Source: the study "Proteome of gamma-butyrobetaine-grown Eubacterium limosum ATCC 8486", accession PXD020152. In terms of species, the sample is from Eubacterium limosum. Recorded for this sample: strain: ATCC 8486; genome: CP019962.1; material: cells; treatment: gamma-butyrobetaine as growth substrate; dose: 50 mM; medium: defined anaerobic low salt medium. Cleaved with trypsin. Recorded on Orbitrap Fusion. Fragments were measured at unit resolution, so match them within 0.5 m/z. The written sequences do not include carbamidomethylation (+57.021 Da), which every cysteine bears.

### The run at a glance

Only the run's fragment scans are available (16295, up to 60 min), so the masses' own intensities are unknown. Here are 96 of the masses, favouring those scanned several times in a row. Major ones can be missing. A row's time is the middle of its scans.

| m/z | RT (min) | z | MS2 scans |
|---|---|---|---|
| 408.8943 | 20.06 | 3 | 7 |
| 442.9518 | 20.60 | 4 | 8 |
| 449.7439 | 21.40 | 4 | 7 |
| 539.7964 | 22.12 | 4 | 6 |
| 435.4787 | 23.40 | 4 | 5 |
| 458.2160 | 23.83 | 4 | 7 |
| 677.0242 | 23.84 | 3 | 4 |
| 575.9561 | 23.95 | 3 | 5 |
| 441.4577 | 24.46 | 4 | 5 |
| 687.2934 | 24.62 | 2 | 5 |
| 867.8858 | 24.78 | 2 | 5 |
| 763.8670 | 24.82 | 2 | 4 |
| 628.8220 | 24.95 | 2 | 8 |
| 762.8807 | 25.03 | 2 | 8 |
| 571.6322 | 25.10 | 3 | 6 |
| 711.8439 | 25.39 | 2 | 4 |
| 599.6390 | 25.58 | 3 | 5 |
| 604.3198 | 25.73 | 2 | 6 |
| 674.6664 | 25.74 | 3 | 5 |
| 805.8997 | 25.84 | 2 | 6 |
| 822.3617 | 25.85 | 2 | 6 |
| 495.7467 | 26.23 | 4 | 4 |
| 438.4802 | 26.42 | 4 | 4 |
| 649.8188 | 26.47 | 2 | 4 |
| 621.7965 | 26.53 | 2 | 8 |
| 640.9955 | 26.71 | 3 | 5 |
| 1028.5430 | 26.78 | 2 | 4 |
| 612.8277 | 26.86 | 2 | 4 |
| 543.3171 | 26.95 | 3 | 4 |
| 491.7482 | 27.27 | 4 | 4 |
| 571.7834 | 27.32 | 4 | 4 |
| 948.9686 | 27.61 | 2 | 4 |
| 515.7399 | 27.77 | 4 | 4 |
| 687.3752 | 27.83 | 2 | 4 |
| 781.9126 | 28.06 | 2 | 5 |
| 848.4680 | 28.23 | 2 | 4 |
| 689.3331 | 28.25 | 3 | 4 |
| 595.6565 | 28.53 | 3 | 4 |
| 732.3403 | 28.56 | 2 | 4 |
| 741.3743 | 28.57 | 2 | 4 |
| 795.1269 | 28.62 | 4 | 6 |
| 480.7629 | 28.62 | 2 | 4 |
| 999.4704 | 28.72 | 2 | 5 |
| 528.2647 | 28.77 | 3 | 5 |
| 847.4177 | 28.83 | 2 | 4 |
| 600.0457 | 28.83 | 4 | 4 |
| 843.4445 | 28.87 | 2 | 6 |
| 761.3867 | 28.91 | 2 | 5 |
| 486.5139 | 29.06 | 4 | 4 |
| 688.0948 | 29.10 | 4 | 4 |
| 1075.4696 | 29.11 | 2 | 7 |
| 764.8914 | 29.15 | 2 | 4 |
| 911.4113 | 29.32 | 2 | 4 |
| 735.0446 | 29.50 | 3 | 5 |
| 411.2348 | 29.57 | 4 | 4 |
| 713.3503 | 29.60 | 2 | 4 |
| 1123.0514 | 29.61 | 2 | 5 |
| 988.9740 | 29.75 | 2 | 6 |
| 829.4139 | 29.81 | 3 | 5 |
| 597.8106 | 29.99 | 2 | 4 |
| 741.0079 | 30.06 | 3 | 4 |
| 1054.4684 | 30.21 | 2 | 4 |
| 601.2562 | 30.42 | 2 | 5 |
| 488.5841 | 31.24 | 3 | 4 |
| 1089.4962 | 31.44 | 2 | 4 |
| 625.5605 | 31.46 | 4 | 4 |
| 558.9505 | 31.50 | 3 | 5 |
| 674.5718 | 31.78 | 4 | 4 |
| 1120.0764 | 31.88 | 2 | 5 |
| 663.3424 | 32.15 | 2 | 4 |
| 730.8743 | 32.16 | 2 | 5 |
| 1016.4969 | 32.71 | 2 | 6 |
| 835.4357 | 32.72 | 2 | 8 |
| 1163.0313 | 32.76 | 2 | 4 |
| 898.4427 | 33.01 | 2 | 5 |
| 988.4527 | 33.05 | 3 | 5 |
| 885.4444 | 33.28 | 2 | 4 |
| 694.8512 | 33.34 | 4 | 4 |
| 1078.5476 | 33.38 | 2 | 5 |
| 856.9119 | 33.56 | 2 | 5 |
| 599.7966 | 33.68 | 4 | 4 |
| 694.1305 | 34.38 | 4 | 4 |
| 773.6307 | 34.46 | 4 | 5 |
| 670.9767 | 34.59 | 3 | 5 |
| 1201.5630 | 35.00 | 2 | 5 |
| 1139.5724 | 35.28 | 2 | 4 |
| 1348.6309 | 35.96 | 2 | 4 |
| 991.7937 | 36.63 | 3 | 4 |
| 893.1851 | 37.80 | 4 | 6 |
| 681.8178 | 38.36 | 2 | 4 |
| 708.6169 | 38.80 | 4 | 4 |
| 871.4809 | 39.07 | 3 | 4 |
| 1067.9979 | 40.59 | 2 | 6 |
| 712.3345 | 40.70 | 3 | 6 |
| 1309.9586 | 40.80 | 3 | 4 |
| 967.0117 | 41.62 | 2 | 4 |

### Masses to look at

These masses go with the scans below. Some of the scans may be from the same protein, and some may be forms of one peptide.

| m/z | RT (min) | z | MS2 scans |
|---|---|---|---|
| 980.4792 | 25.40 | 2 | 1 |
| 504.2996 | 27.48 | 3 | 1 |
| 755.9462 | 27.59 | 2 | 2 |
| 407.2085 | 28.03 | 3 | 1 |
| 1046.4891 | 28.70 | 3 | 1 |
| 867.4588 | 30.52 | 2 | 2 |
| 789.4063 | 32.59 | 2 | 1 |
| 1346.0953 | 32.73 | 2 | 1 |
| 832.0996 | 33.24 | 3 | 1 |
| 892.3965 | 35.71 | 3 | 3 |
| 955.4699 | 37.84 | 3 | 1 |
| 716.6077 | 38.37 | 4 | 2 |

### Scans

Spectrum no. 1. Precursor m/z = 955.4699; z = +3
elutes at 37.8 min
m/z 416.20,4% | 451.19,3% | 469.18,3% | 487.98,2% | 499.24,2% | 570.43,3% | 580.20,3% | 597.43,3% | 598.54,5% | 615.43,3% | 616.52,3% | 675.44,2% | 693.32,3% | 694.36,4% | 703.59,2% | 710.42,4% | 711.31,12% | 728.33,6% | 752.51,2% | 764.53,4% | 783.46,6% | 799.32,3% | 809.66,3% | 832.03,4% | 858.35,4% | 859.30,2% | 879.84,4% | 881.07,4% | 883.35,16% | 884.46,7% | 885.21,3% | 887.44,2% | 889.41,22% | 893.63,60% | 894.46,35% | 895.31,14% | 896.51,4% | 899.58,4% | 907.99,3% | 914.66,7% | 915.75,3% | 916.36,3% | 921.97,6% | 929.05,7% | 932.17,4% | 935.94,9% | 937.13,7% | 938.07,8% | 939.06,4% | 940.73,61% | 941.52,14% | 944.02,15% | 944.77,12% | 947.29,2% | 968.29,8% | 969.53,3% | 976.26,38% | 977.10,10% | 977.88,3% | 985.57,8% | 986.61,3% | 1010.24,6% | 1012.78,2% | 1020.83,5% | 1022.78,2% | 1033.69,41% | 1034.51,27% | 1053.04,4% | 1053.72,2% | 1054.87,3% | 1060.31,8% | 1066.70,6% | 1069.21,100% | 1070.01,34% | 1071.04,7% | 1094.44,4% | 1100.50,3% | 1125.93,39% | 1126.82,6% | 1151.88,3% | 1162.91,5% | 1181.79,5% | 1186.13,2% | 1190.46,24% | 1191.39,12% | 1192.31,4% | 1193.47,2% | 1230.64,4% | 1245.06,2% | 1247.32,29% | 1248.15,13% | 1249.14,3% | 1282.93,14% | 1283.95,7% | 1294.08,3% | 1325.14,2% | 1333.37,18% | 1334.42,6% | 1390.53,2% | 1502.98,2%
Labelled peaks: 940.73 (y16(2+)); 976.26 (y17(2+)); 1033.69 (y18(2+)); 1069.21 (y19(2+)); 1125.93 (y20(2+)); 1190.46 (y21(2+)); 1247.32 (y22(2+)); 1282.93 (y23(2+)); 1333.37 (y24(2+)); 889.41 (y24(3+)); 728.33 (b7); 799.32 (b8); 985.57 (b10); 1100.50 (b11); 1060.31 (y19-H2O(2+)); 711.31 (b7-NH3); 883.35 (y15(2+) or y24-H2O(3+)); 986.61 (b10 13C)
First choice: AQTANEIADAN(+0.98)FDFAAEIEESLKPIR, 70%
From: 4-hydroxy-3-methylbut-2-enyl diphosphate reductase (ispH, A0AAC9W4U9), if the peptide is right

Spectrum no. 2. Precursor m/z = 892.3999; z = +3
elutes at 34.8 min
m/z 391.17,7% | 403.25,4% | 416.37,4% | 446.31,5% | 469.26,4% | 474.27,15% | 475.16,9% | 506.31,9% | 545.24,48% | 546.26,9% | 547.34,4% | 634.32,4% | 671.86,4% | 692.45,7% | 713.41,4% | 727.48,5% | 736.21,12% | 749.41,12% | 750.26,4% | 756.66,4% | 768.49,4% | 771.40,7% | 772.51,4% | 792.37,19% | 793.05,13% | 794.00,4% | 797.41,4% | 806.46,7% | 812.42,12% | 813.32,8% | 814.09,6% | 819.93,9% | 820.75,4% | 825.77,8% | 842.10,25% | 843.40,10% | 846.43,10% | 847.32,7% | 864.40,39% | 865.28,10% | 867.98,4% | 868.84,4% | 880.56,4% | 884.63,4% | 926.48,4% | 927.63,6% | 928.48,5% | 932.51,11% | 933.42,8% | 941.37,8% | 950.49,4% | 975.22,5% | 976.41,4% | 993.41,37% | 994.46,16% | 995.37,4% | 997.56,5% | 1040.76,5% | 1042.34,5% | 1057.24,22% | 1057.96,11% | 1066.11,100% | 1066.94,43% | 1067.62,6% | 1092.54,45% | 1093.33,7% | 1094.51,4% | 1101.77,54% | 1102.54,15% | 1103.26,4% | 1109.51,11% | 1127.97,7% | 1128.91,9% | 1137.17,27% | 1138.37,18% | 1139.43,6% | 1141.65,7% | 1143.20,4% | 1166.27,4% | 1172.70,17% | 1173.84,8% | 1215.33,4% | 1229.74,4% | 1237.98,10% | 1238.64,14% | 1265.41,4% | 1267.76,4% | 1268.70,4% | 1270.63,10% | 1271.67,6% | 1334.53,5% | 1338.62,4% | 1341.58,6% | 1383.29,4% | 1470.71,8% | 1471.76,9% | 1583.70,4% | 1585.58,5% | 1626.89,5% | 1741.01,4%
Labelled peaks: 391.17 (y3); 506.31 (y4); 634.32 (y5); 749.41 (y6); 864.40 (y7); 993.41 (y8); 1092.54 (y9); 1334.53 (y11); 867.98 (y15(2+)); 932.51 (y16(2+)); 1066.11 (y19(2+)); 1101.77 (y20(2+)); 1137.17 (y21(2+)); 1172.70 (y22(2+)); 1237.98 (y23(2+)); 403.25 (b4); 474.27 (b5); 545.24 (b6); 713.41 (b8); 812.42 (b9); 1141.65 (b12); 1270.63 (b13); 1470.71 (b15); 736.21 (b15(2+)); 792.37 (b16(2+)); 842.10 (b17(2+)); 1143.20 (b22(2+)); 846.43 (y7-H2O); 1057.24 (y19-H2O(2+)); 546.26 (b6 13C); 750.26 (y6 13C); 813.32 (b9 13C); 865.28 (y7 13C); 994.46 (y8 13C); 1271.67 (b13 13C)
First choice: AEMAAAPAVETVEAEIVEDDQDDEK, 99%
From: DUF4064 domain-containing protein (B2M23_20630, A0AAC9W4L5)

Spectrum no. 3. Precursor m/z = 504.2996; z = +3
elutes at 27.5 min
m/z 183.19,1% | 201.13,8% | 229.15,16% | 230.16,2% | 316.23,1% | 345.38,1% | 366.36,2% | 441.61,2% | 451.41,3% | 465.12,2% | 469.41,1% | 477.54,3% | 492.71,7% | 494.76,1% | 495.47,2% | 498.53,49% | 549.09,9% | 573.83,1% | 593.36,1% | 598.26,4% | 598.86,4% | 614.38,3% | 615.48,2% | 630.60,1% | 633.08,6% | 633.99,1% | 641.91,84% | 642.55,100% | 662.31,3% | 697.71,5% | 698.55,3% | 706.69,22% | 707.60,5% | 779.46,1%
Labelled peaks: 614.38 (y6); 549.09 (y11(2+)); 598.26 (y12(2+)); 641.91 (y13(2+)); 706.69 (y14(2+)); 229.15 (b2); 201.13 (a2); 498.53 (prec-H2O(3+)); 615.48 (y6 13C)
First choice: VESVAAVLKPGDVVK, 99%
From: 4-hydroxy-3-methylbut-2-enyl diphosphate reductase (ispH, A0AAC9W4U9)

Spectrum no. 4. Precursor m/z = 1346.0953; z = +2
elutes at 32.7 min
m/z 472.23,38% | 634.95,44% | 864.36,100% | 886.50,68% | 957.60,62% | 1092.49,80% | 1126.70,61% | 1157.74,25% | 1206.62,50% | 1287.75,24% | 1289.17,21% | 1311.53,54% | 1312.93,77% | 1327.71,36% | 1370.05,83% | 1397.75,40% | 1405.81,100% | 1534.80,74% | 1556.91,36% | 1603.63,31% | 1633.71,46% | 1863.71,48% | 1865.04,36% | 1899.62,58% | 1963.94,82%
Compared with scan 2, the neutral mass is about 16.00 Da heavier. Shared peaks include that scan's y7 and y9. Shifted by that mass: that scan's b12 to 1157.74.
Labelled peaks: 864.36 (y7); 1092.49 (y9); 1405.81 (y12); 1534.80 (y13); 1633.71 (y14); 1863.71 (y16); 957.60 (b10); 1157.74 (b12); 472.23 (b5-H2O)
First choice: AEM(+15.99)AAAPAVETVEAEIVEDDQDDEK, 90%
From: DUF4064 domain-containing protein (B2M23_20630, A0AAC9W4L5)

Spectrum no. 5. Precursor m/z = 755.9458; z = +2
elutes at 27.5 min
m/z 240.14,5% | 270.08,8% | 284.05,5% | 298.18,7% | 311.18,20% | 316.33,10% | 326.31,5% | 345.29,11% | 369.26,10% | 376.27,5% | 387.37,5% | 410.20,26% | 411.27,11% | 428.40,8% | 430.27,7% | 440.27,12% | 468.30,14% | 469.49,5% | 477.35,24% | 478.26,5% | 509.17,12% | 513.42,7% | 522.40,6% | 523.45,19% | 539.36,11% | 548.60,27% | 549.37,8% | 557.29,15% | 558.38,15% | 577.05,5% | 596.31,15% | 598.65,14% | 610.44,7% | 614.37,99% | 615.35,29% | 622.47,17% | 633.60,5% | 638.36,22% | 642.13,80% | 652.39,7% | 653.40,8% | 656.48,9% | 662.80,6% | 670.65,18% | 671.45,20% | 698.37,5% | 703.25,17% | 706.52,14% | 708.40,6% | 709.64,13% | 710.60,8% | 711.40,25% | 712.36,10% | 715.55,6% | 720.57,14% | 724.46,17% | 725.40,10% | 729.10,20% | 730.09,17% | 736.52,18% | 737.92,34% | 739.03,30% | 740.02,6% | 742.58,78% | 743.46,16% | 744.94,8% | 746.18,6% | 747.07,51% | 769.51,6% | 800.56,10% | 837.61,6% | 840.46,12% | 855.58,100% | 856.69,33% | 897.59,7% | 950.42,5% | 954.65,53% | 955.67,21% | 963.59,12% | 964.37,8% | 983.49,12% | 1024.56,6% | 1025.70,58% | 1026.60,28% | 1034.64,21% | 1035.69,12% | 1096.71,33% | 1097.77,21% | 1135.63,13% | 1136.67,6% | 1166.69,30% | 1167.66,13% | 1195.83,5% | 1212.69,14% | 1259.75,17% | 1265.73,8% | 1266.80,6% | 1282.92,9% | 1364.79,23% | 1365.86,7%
Same neutral mass as scan 3, in a different charge state and at about the same time. The peaks in common include scan 3's y6, y12(2+), y13(2+) and y14(2+).
Labelled peaks: 345.29 (y3); 614.37 (y6); 742.58 (y7); 855.58 (y8); 428.40 (y8(2+)); 954.65 (y9); 1025.70 (y10); 513.42 (y10(2+)); 1096.71 (y11); 1195.83 (y12); 598.65 (y12(2+)); 1282.92 (y13); 642.13 (y13(2+)); 706.52 (y14(2+)); 316.33 (b3); 557.29 (b6); 656.48 (b7); 769.51 (b8); 897.59 (b9); 1166.69 (b12); 1265.73 (b13); 1364.79 (b14); 724.46 (y7-H2O); 837.61 (y8-H2O); 298.18 (b3-H2O); 468.30 (b5-H2O); 539.36 (b6-H2O); 638.36 (b7-H2O); 1034.64 (b11-NH3); 387.37 (a4); 747.07 (prec-H2O(2+)); 469.49 (b5-H2O 13C); 615.35 (y6 13C); 725.40 (y7-H2O 13C); 743.46 (y7 13C); 856.69 (y8 13C); 955.67 (y9 13C); 1026.60 (y10 13C); 1035.69 (b11-NH3 13C); 1097.77 (y11 13C); 1167.66 (b12 13C); 1266.80 (b13 13C); 1365.86 (b14 13C)
First choice: VESVAAVLKPGDVVK, 99%
From: 4-hydroxy-3-methylbut-2-enyl diphosphate reductase (ispH, A0AAC9W4U9)

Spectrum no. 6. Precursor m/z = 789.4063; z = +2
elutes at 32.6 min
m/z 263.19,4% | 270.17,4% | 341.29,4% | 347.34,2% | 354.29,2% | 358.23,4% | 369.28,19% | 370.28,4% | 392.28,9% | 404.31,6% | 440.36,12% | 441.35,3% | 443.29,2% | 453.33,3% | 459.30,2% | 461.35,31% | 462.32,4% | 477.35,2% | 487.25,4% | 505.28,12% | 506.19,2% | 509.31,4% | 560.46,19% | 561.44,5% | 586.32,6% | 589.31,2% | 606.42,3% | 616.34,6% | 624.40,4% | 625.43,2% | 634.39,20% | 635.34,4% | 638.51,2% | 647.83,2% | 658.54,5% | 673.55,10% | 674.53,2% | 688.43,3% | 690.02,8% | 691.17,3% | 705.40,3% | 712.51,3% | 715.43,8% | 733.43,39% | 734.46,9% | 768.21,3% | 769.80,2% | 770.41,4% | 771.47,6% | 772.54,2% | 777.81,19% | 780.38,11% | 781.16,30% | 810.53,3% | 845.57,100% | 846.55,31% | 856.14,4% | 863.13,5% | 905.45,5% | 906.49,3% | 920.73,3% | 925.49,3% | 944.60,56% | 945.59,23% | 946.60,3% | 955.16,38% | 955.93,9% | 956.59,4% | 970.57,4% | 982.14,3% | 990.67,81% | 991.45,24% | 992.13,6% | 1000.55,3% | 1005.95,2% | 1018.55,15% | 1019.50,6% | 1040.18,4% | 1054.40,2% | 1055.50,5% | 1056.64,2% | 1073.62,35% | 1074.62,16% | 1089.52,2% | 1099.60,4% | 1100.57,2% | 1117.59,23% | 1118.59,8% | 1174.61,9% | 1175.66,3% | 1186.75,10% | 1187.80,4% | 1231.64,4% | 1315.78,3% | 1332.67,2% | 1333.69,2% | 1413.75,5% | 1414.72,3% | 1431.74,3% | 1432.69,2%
Labelled peaks: 347.34 (y3); 404.31 (y4); 461.35 (y5); 560.46 (y6); 673.55 (y7); 845.57 (y9); 944.60 (y10); 1073.62 (y11); 1186.75 (y12); 1315.78 (y13); 263.19 (b2); 392.28 (b3); 505.28 (b4); 634.39 (b5); 733.43 (b6); 905.45 (b8); 1018.55 (b9); 1117.59 (b10); 1174.61 (b11); 1231.64 (b12); 1332.67 (b13); 1431.74 (b14); 443.29 (y5-H2O); 771.47 (y8-NH3); 487.25 (b4-H2O); 616.34 (b5-H2O); 715.43 (b6-H2O); 1000.55 (b9-H2O); 1099.60 (b10-H2O); 477.35 (a4); 606.42 (a5); 705.40 (a6); 780.38 (prec-H2O(2+)); 462.32 (y5 13C); 506.19 (b4 13C); 561.44 (y6 13C); 635.34 (b5 13C); 674.53 (y7 13C); 734.46 (b6 13C); 846.55 (y9 13C); 906.49 (b8 13C); 945.59 (y10 13C); 1019.50 (b9 13C); 1074.62 (y11 13C); 1118.59 (b10 13C); 1175.66 (b11 13C); 1187.80 (y12 13C); 1333.69 (b13 13C); 1432.69 (b14 13C)
First choice: FDELEVGDIVGGTVK, 99%
From: 4-hydroxy-3-methylbut-2-enyl diphosphate reductase (ispH, A0AAC9W4U9)

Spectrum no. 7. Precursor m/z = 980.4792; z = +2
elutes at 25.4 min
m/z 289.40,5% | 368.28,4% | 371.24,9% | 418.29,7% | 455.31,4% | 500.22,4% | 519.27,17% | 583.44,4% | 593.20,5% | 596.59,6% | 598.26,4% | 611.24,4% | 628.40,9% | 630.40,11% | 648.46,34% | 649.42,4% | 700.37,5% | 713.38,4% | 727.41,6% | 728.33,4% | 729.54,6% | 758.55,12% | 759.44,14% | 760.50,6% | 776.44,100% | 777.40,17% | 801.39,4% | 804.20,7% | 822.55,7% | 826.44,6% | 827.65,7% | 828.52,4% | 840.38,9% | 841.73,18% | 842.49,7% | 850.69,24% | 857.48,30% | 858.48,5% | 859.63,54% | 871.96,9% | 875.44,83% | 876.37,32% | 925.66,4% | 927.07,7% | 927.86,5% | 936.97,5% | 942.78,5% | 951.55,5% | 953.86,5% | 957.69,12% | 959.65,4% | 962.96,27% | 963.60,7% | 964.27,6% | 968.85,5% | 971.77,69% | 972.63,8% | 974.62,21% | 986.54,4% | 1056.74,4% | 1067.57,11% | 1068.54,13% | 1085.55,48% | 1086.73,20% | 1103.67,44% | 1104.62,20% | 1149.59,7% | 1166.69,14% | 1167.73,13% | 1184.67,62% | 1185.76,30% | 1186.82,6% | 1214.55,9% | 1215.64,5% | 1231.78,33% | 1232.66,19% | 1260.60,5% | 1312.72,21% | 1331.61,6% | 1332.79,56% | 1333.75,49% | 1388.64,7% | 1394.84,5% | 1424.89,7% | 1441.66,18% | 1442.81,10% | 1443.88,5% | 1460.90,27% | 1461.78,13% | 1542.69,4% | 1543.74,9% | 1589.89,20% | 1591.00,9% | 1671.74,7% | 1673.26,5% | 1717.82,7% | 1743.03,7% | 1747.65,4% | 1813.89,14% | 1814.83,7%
Labelled peaks: 289.40 (y3); 418.29 (y4); 519.27 (y5); 648.46 (y6); 776.44 (y7); 875.44 (y8); 974.62 (y9); 1103.67 (y10); 1231.78 (y11); 1332.79 (y12); 1460.90 (y13); 1589.89 (y14); 1717.82 (y15); 859.63 (y15(2+)); 371.24 (b3); 500.22 (b4); 628.40 (b5); 729.54 (b6); 857.48 (b7); 986.54 (b8); 1085.55 (b9); 1184.67 (b10); 1312.72 (b11); 1441.66 (b12); 1542.69 (b13); 1671.74 (b14); 1743.03 (b15); 1813.89 (b16); 630.40 (y6-H2O); 758.55 (y7-H2O); 759.44 (y7-NH3); 850.69 (y15-H2O(2+)); 611.24 (b5-NH3); 840.38 (b7-NH3); 1067.57 (b9-H2O); 1068.54 (b9-NH3); 1166.69 (b10-H2O); 1424.89 (b12-NH3); 971.77 (prec-H2O(2+)); 649.42 (y6 13C); 760.50 (y7-NH3 13C); 777.40 (y7 13C); 876.37 (y8 13C); 1086.73 (b9 13C); 1104.62 (y10 13C); 1185.76 (b10 13C); 1232.66 (y11 13C); 1333.75 (y12 13C); 1461.78 (y13 13C); 1591.00 (y14 13C); 1814.83 (b16 13C)
First choice: LEQEQTQEVVQETEAAK, 99%
From: 4-hydroxy-3-methylbut-2-enyl diphosphate reductase (ispH, A0AAC9W4U9)

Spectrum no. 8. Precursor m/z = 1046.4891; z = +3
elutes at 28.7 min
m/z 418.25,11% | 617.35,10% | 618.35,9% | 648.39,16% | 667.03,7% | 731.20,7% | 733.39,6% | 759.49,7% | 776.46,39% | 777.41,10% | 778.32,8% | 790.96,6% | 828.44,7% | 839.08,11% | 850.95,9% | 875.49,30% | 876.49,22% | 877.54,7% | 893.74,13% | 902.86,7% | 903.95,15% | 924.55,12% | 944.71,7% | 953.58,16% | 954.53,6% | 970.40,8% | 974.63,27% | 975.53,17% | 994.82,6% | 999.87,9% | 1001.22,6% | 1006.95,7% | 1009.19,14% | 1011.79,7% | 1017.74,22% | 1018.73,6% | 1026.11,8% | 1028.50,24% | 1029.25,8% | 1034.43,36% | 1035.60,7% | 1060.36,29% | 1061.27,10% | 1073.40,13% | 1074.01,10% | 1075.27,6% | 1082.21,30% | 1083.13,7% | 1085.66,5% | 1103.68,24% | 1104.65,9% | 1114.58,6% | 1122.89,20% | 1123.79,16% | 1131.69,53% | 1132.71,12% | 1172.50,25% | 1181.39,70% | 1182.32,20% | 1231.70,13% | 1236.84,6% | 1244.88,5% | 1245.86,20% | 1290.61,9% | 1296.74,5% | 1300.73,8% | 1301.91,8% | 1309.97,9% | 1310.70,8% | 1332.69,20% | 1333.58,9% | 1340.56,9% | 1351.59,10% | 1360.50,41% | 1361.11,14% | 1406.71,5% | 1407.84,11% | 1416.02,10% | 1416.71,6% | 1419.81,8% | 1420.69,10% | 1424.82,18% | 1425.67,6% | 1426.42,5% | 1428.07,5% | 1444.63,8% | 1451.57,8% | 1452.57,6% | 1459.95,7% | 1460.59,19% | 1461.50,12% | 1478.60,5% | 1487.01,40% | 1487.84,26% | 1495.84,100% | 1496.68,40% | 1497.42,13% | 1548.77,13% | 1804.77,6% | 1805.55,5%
Labelled peaks: 418.25 (y4); 648.39 (y6); 776.46 (y7); 875.49 (y8); 974.63 (y9); 1103.68 (y10); 1231.70 (y11); 1332.69 (y12); 667.03 (y12(2+)); 731.20 (y13(2+)); 1290.61 (b11); 1419.81 (b12); 839.08 (b14(2+)); 1804.77 (b15); 902.86 (b15(2+)); 953.58 (b16(2+)); 1017.74 (b17(2+)); 1082.21 (b18(2+)); 1131.69 (b19(2+)); 1181.39 (b20(2+)); 1309.97 (b22(2+)); 1360.50 (b23(2+)); 1424.82 (b24(2+)); 1495.84 (b26(2+)); 759.49 (y7-NH3); 1085.66 (y10-H2O); 1300.73 (b22-H2O(2+)); 1487.01 (b26-H2O(2+)); 777.41 (y7 13C); 975.53 (y9 13C); 1104.65 (y10 13C); 1333.58 (y12 13C)
First choice: EVTESMEENKLEQEQTQEVVQETEAAK isolated at M+1, 98%
From: 4-hydroxy-3-methylbut-2-enyl diphosphate reductase (ispH, A0AAC9W4U9)

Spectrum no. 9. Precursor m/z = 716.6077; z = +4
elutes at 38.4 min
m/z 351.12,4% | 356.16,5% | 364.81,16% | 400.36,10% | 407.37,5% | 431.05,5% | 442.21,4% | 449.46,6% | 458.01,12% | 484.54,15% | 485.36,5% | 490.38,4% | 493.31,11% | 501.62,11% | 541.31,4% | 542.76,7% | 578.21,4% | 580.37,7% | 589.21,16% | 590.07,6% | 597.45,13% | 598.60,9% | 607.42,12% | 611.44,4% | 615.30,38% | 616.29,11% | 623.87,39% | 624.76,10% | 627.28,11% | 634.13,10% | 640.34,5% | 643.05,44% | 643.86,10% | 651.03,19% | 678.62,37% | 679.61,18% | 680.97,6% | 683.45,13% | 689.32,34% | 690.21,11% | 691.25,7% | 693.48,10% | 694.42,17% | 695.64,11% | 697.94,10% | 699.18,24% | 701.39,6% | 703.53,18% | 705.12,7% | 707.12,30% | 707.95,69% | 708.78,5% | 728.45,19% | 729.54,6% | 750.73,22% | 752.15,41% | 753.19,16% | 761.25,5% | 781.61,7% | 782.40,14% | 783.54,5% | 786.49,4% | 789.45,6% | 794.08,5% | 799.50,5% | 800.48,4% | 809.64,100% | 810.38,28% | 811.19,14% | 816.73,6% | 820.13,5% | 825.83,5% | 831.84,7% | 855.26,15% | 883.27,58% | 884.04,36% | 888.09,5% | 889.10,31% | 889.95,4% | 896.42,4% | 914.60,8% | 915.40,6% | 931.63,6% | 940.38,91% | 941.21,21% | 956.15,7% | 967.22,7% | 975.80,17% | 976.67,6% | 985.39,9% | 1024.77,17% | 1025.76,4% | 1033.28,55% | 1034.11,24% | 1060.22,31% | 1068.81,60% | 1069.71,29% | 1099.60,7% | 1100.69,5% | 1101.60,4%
Labelled peaks: 607.42 (y10(2+)); 643.05 (y11(2+)); 678.62 (y12(2+)); 752.15 (y13(2+)); 809.64 (y14(2+)); 883.27 (y15(2+)); 589.21 (y15(3+)); 940.38 (y16(2+)); 627.28 (y16(3+)); 975.80 (y17(2+)); 1033.28 (y18(2+)); 689.32 (y18(3+)); 1068.81 (y19(2+)); 750.73 (y20(3+)); 855.26 (y23(3+)); 889.10 (y24(3+)); 615.30 (b6); 728.45 (b7); 799.50 (b8); 985.39 (b10); 1099.60 (b11); 782.40 (b8-NH3); 896.42 (b9-H2O); 616.29 (b6 13C); 729.54 (b7 13C); 783.54 (b8-NH3 13C); 1100.69 (b11 13C)
First choice: AQTANEIADANFDFAAEIEESLKPIR, 99%
From: 4-hydroxy-3-methylbut-2-enyl diphosphate reductase (ispH, A0AAC9W4U9)

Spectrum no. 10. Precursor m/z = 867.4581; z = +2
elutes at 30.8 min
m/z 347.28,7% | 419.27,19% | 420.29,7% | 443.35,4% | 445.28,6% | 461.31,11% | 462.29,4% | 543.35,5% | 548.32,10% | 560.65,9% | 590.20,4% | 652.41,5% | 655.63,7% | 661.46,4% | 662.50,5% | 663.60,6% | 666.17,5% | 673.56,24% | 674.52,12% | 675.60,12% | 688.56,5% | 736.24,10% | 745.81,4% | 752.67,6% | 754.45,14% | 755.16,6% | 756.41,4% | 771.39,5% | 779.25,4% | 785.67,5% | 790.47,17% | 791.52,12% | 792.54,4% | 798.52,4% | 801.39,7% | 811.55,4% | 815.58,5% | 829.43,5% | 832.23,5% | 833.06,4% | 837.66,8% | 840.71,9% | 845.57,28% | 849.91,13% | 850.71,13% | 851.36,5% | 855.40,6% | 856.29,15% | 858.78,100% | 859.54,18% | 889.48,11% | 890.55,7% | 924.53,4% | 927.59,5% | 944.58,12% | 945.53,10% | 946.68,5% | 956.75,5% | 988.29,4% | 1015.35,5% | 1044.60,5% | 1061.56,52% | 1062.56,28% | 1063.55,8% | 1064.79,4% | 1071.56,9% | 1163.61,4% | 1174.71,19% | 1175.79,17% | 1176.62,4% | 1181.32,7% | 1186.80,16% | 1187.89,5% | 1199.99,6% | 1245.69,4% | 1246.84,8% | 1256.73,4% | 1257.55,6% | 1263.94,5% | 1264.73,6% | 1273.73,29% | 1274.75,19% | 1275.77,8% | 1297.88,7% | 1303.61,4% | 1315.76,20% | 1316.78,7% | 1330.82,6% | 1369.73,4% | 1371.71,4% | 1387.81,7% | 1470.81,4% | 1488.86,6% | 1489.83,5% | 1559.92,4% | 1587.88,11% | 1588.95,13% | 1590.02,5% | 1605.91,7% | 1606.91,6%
Relative to scan 6, this peptide measures about 156.10 Da heavier. Shared peaks include scan 6's y3, y5, y7, y9, y10, y12 and y13. Moved by the same mass: that scan's b2 to 419.27 (b3 here), b3 to 548.32 (b4 here), b4 to 661.46 (b5 here), b5 to 790.47 (b6 here), b6 to 889.48 (b7 here).
Labelled peaks: 347.28 (y3); 461.31 (y5); 673.56 (y7); 845.57 (y9); 944.58 (y10); 1186.80 (y12); 1315.76 (y13); 419.27 (b3); 548.32 (b4); 661.46 (b5); 790.47 (b6); 889.48 (b7); 1061.56 (b9); 1174.71 (b10); 1273.73 (b11); 1330.82 (b12); 1387.81 (b13); 1488.86 (b14); 1587.88 (b15); 443.35 (y5-H2O); 543.35 (y6-NH3); 927.59 (y10-NH3); 1044.60 (b9-NH3); 1256.73 (b11-NH3); 1369.73 (b13-H2O); 1470.81 (b14-H2O); 1245.69 (a11); 858.78 (prec-H2O(2+)); 420.29 (b3 13C); 462.29 (y5 13C); 674.52 (y7 13C); 890.55 (b7 13C); 1062.56 (b9 13C); 1175.79 (b10 13C); 1187.89 (y12 13C); 1274.75 (b11 13C); 1316.78 (y13 13C); 1489.83 (b14 13C)
First choice: RFDELEVGDIVGGTVK, 99%
From: 4-hydroxy-3-methylbut-2-enyl diphosphate reductase (ispH, A0AAC9W4U9)

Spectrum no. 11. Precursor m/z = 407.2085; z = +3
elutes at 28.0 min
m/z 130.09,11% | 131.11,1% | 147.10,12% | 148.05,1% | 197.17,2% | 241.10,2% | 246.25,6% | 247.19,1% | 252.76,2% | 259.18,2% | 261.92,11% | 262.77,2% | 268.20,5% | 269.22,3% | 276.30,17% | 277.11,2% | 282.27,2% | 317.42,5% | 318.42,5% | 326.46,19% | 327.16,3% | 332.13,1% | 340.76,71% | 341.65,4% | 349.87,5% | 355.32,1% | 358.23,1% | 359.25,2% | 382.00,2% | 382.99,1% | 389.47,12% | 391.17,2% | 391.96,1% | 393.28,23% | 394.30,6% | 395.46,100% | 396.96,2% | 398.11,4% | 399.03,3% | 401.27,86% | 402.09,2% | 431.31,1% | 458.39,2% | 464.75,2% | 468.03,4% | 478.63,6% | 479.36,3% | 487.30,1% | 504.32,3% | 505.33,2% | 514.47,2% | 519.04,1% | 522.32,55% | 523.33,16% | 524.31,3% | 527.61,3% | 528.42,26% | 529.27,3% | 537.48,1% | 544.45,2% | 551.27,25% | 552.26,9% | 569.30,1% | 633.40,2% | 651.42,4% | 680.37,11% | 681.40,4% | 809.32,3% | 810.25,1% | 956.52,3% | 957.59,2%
Labelled peaks: 147.10 (y1); 246.25 (y2); 393.28 (y3); 522.32 (y4); 261.92 (y4(2+)); 651.42 (y5); 326.46 (y5(2+)); 569.30 (b4); 349.87 (b5(2+)); 130.09 (y1-NH3); 504.32 (y4-H2O); 633.40 (y5-H2O); 268.20 (b2-H2O); 551.27 (b4-H2O); 276.30 (b4-H2O(2+)); 680.37 (b5-H2O); 340.76 (b5-H2O(2+)); 956.52 (b7-H2O); 528.42 (b8-H2O(2+)); 401.27 (prec-H2O(3+)); 394.30 (y3 13C); 523.33 (y4 13C); 552.26 (b4-H2O 13C); 681.40 (b5-H2O 13C); 957.59 (b7-H2O 13C)
First choice: ERPWEEFVK, 99%
From: 4-hydroxy-3-methylbut-2-enyl diphosphate reductase (ispH, A0AAC9W4U9)

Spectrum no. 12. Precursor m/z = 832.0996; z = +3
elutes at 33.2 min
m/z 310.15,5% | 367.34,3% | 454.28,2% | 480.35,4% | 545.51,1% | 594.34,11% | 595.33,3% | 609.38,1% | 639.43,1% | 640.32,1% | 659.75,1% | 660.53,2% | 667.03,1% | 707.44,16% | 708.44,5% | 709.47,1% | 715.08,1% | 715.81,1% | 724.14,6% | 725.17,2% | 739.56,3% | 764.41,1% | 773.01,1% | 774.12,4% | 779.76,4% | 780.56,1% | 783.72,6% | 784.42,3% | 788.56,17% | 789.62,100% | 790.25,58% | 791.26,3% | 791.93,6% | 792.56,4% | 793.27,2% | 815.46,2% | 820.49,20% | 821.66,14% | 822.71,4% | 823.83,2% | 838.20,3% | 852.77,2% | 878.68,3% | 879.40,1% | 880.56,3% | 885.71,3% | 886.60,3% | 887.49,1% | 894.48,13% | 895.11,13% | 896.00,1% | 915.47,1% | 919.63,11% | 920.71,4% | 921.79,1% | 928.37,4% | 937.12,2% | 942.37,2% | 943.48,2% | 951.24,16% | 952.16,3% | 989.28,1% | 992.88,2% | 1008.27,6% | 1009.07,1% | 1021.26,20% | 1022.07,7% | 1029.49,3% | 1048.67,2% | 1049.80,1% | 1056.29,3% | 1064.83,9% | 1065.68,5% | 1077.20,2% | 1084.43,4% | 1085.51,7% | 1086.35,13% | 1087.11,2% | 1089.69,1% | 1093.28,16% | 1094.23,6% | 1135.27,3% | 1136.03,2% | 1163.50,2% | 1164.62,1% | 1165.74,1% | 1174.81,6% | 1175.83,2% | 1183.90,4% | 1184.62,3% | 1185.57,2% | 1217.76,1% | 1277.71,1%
Labelled peaks: 310.15 (y2); 367.34 (y3); 480.35 (y4); 594.34 (y5); 707.44 (y6); 820.49 (y7); 919.63 (y8); 1048.67 (y9); 878.68 (y15(2+)); 1021.26 (y18(2+)); 1135.27 (y20(2+)); 1183.90 (y21(2+)); 789.62 (y21(3+)); 454.28 (b5); 739.56 (b8); 788.56 (b15(2+)); 838.20 (b16(2+)); 894.48 (b17(2+)); 951.24 (b18(2+)); 1008.27 (b19(2+)); 1064.83 (b20(2+)); 1093.28 (b21(2+)); 595.33 (y5 13C); 708.44 (y6 13C); 920.71 (y8 13C); 1049.80 (y9 13C)
First choice: GAPVEGEVIHIDNDEVILNIGYK, 99%
From: 4-hydroxy-3-methylbut-2-enyl diphosphate reductase (ispH, A0AAC9W4U9)

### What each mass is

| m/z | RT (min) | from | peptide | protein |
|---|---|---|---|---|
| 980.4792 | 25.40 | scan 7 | LEQEQTQEVVQETEAAK | ispH |
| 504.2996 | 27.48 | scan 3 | VESVAAVLKPGDVVK | ispH |
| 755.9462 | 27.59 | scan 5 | VESVAAVLKPGDVVK | ispH |
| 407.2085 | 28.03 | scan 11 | ERPWEEFVK | ispH |
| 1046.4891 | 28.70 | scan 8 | EVTESMEENKLEQEQTQEVVQETEAAK isolated at M+1 | ispH |
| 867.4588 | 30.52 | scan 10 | RFDELEVGDIVGGTVK | ispH |
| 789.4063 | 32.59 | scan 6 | FDELEVGDIVGGTVK | ispH |
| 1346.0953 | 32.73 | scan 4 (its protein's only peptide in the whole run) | AEM(+15.99)AAAPAVETVEAEIVEDDQDDEK | DUF4064 domain-containing protein (A0AAC9W4L5) (rests on one peptide) |
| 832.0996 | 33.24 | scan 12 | GAPVEGEVIHIDNDEVILNIGYK | ispH |
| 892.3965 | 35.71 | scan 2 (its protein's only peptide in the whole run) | AEMAAAPAVETVEAEIVEDDQDDEK | DUF4064 domain-containing protein (A0AAC9W4L5) (rests on one peptide) |
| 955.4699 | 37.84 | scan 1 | AQTANEIADAN(+0.98)FDFAAEIEESLKPIR (uncertain) | ispH, if the peptide is right |
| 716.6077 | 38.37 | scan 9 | AQTANEIADANFDFAAEIEESLKPIR | ispH |

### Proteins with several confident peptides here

- Scans 3, 5, 6, 7, 8, 9, 10, 11 and 12: 8 peptides of 4-hydroxy-3-methylbut-2-enyl diphosphate reductase (ispH, A0AAC9W4U9). These scans cover residues 270-322, 324-346, 498-513, 577-585 and 627-641 of its 730 residues. Scan 1 may belong here too.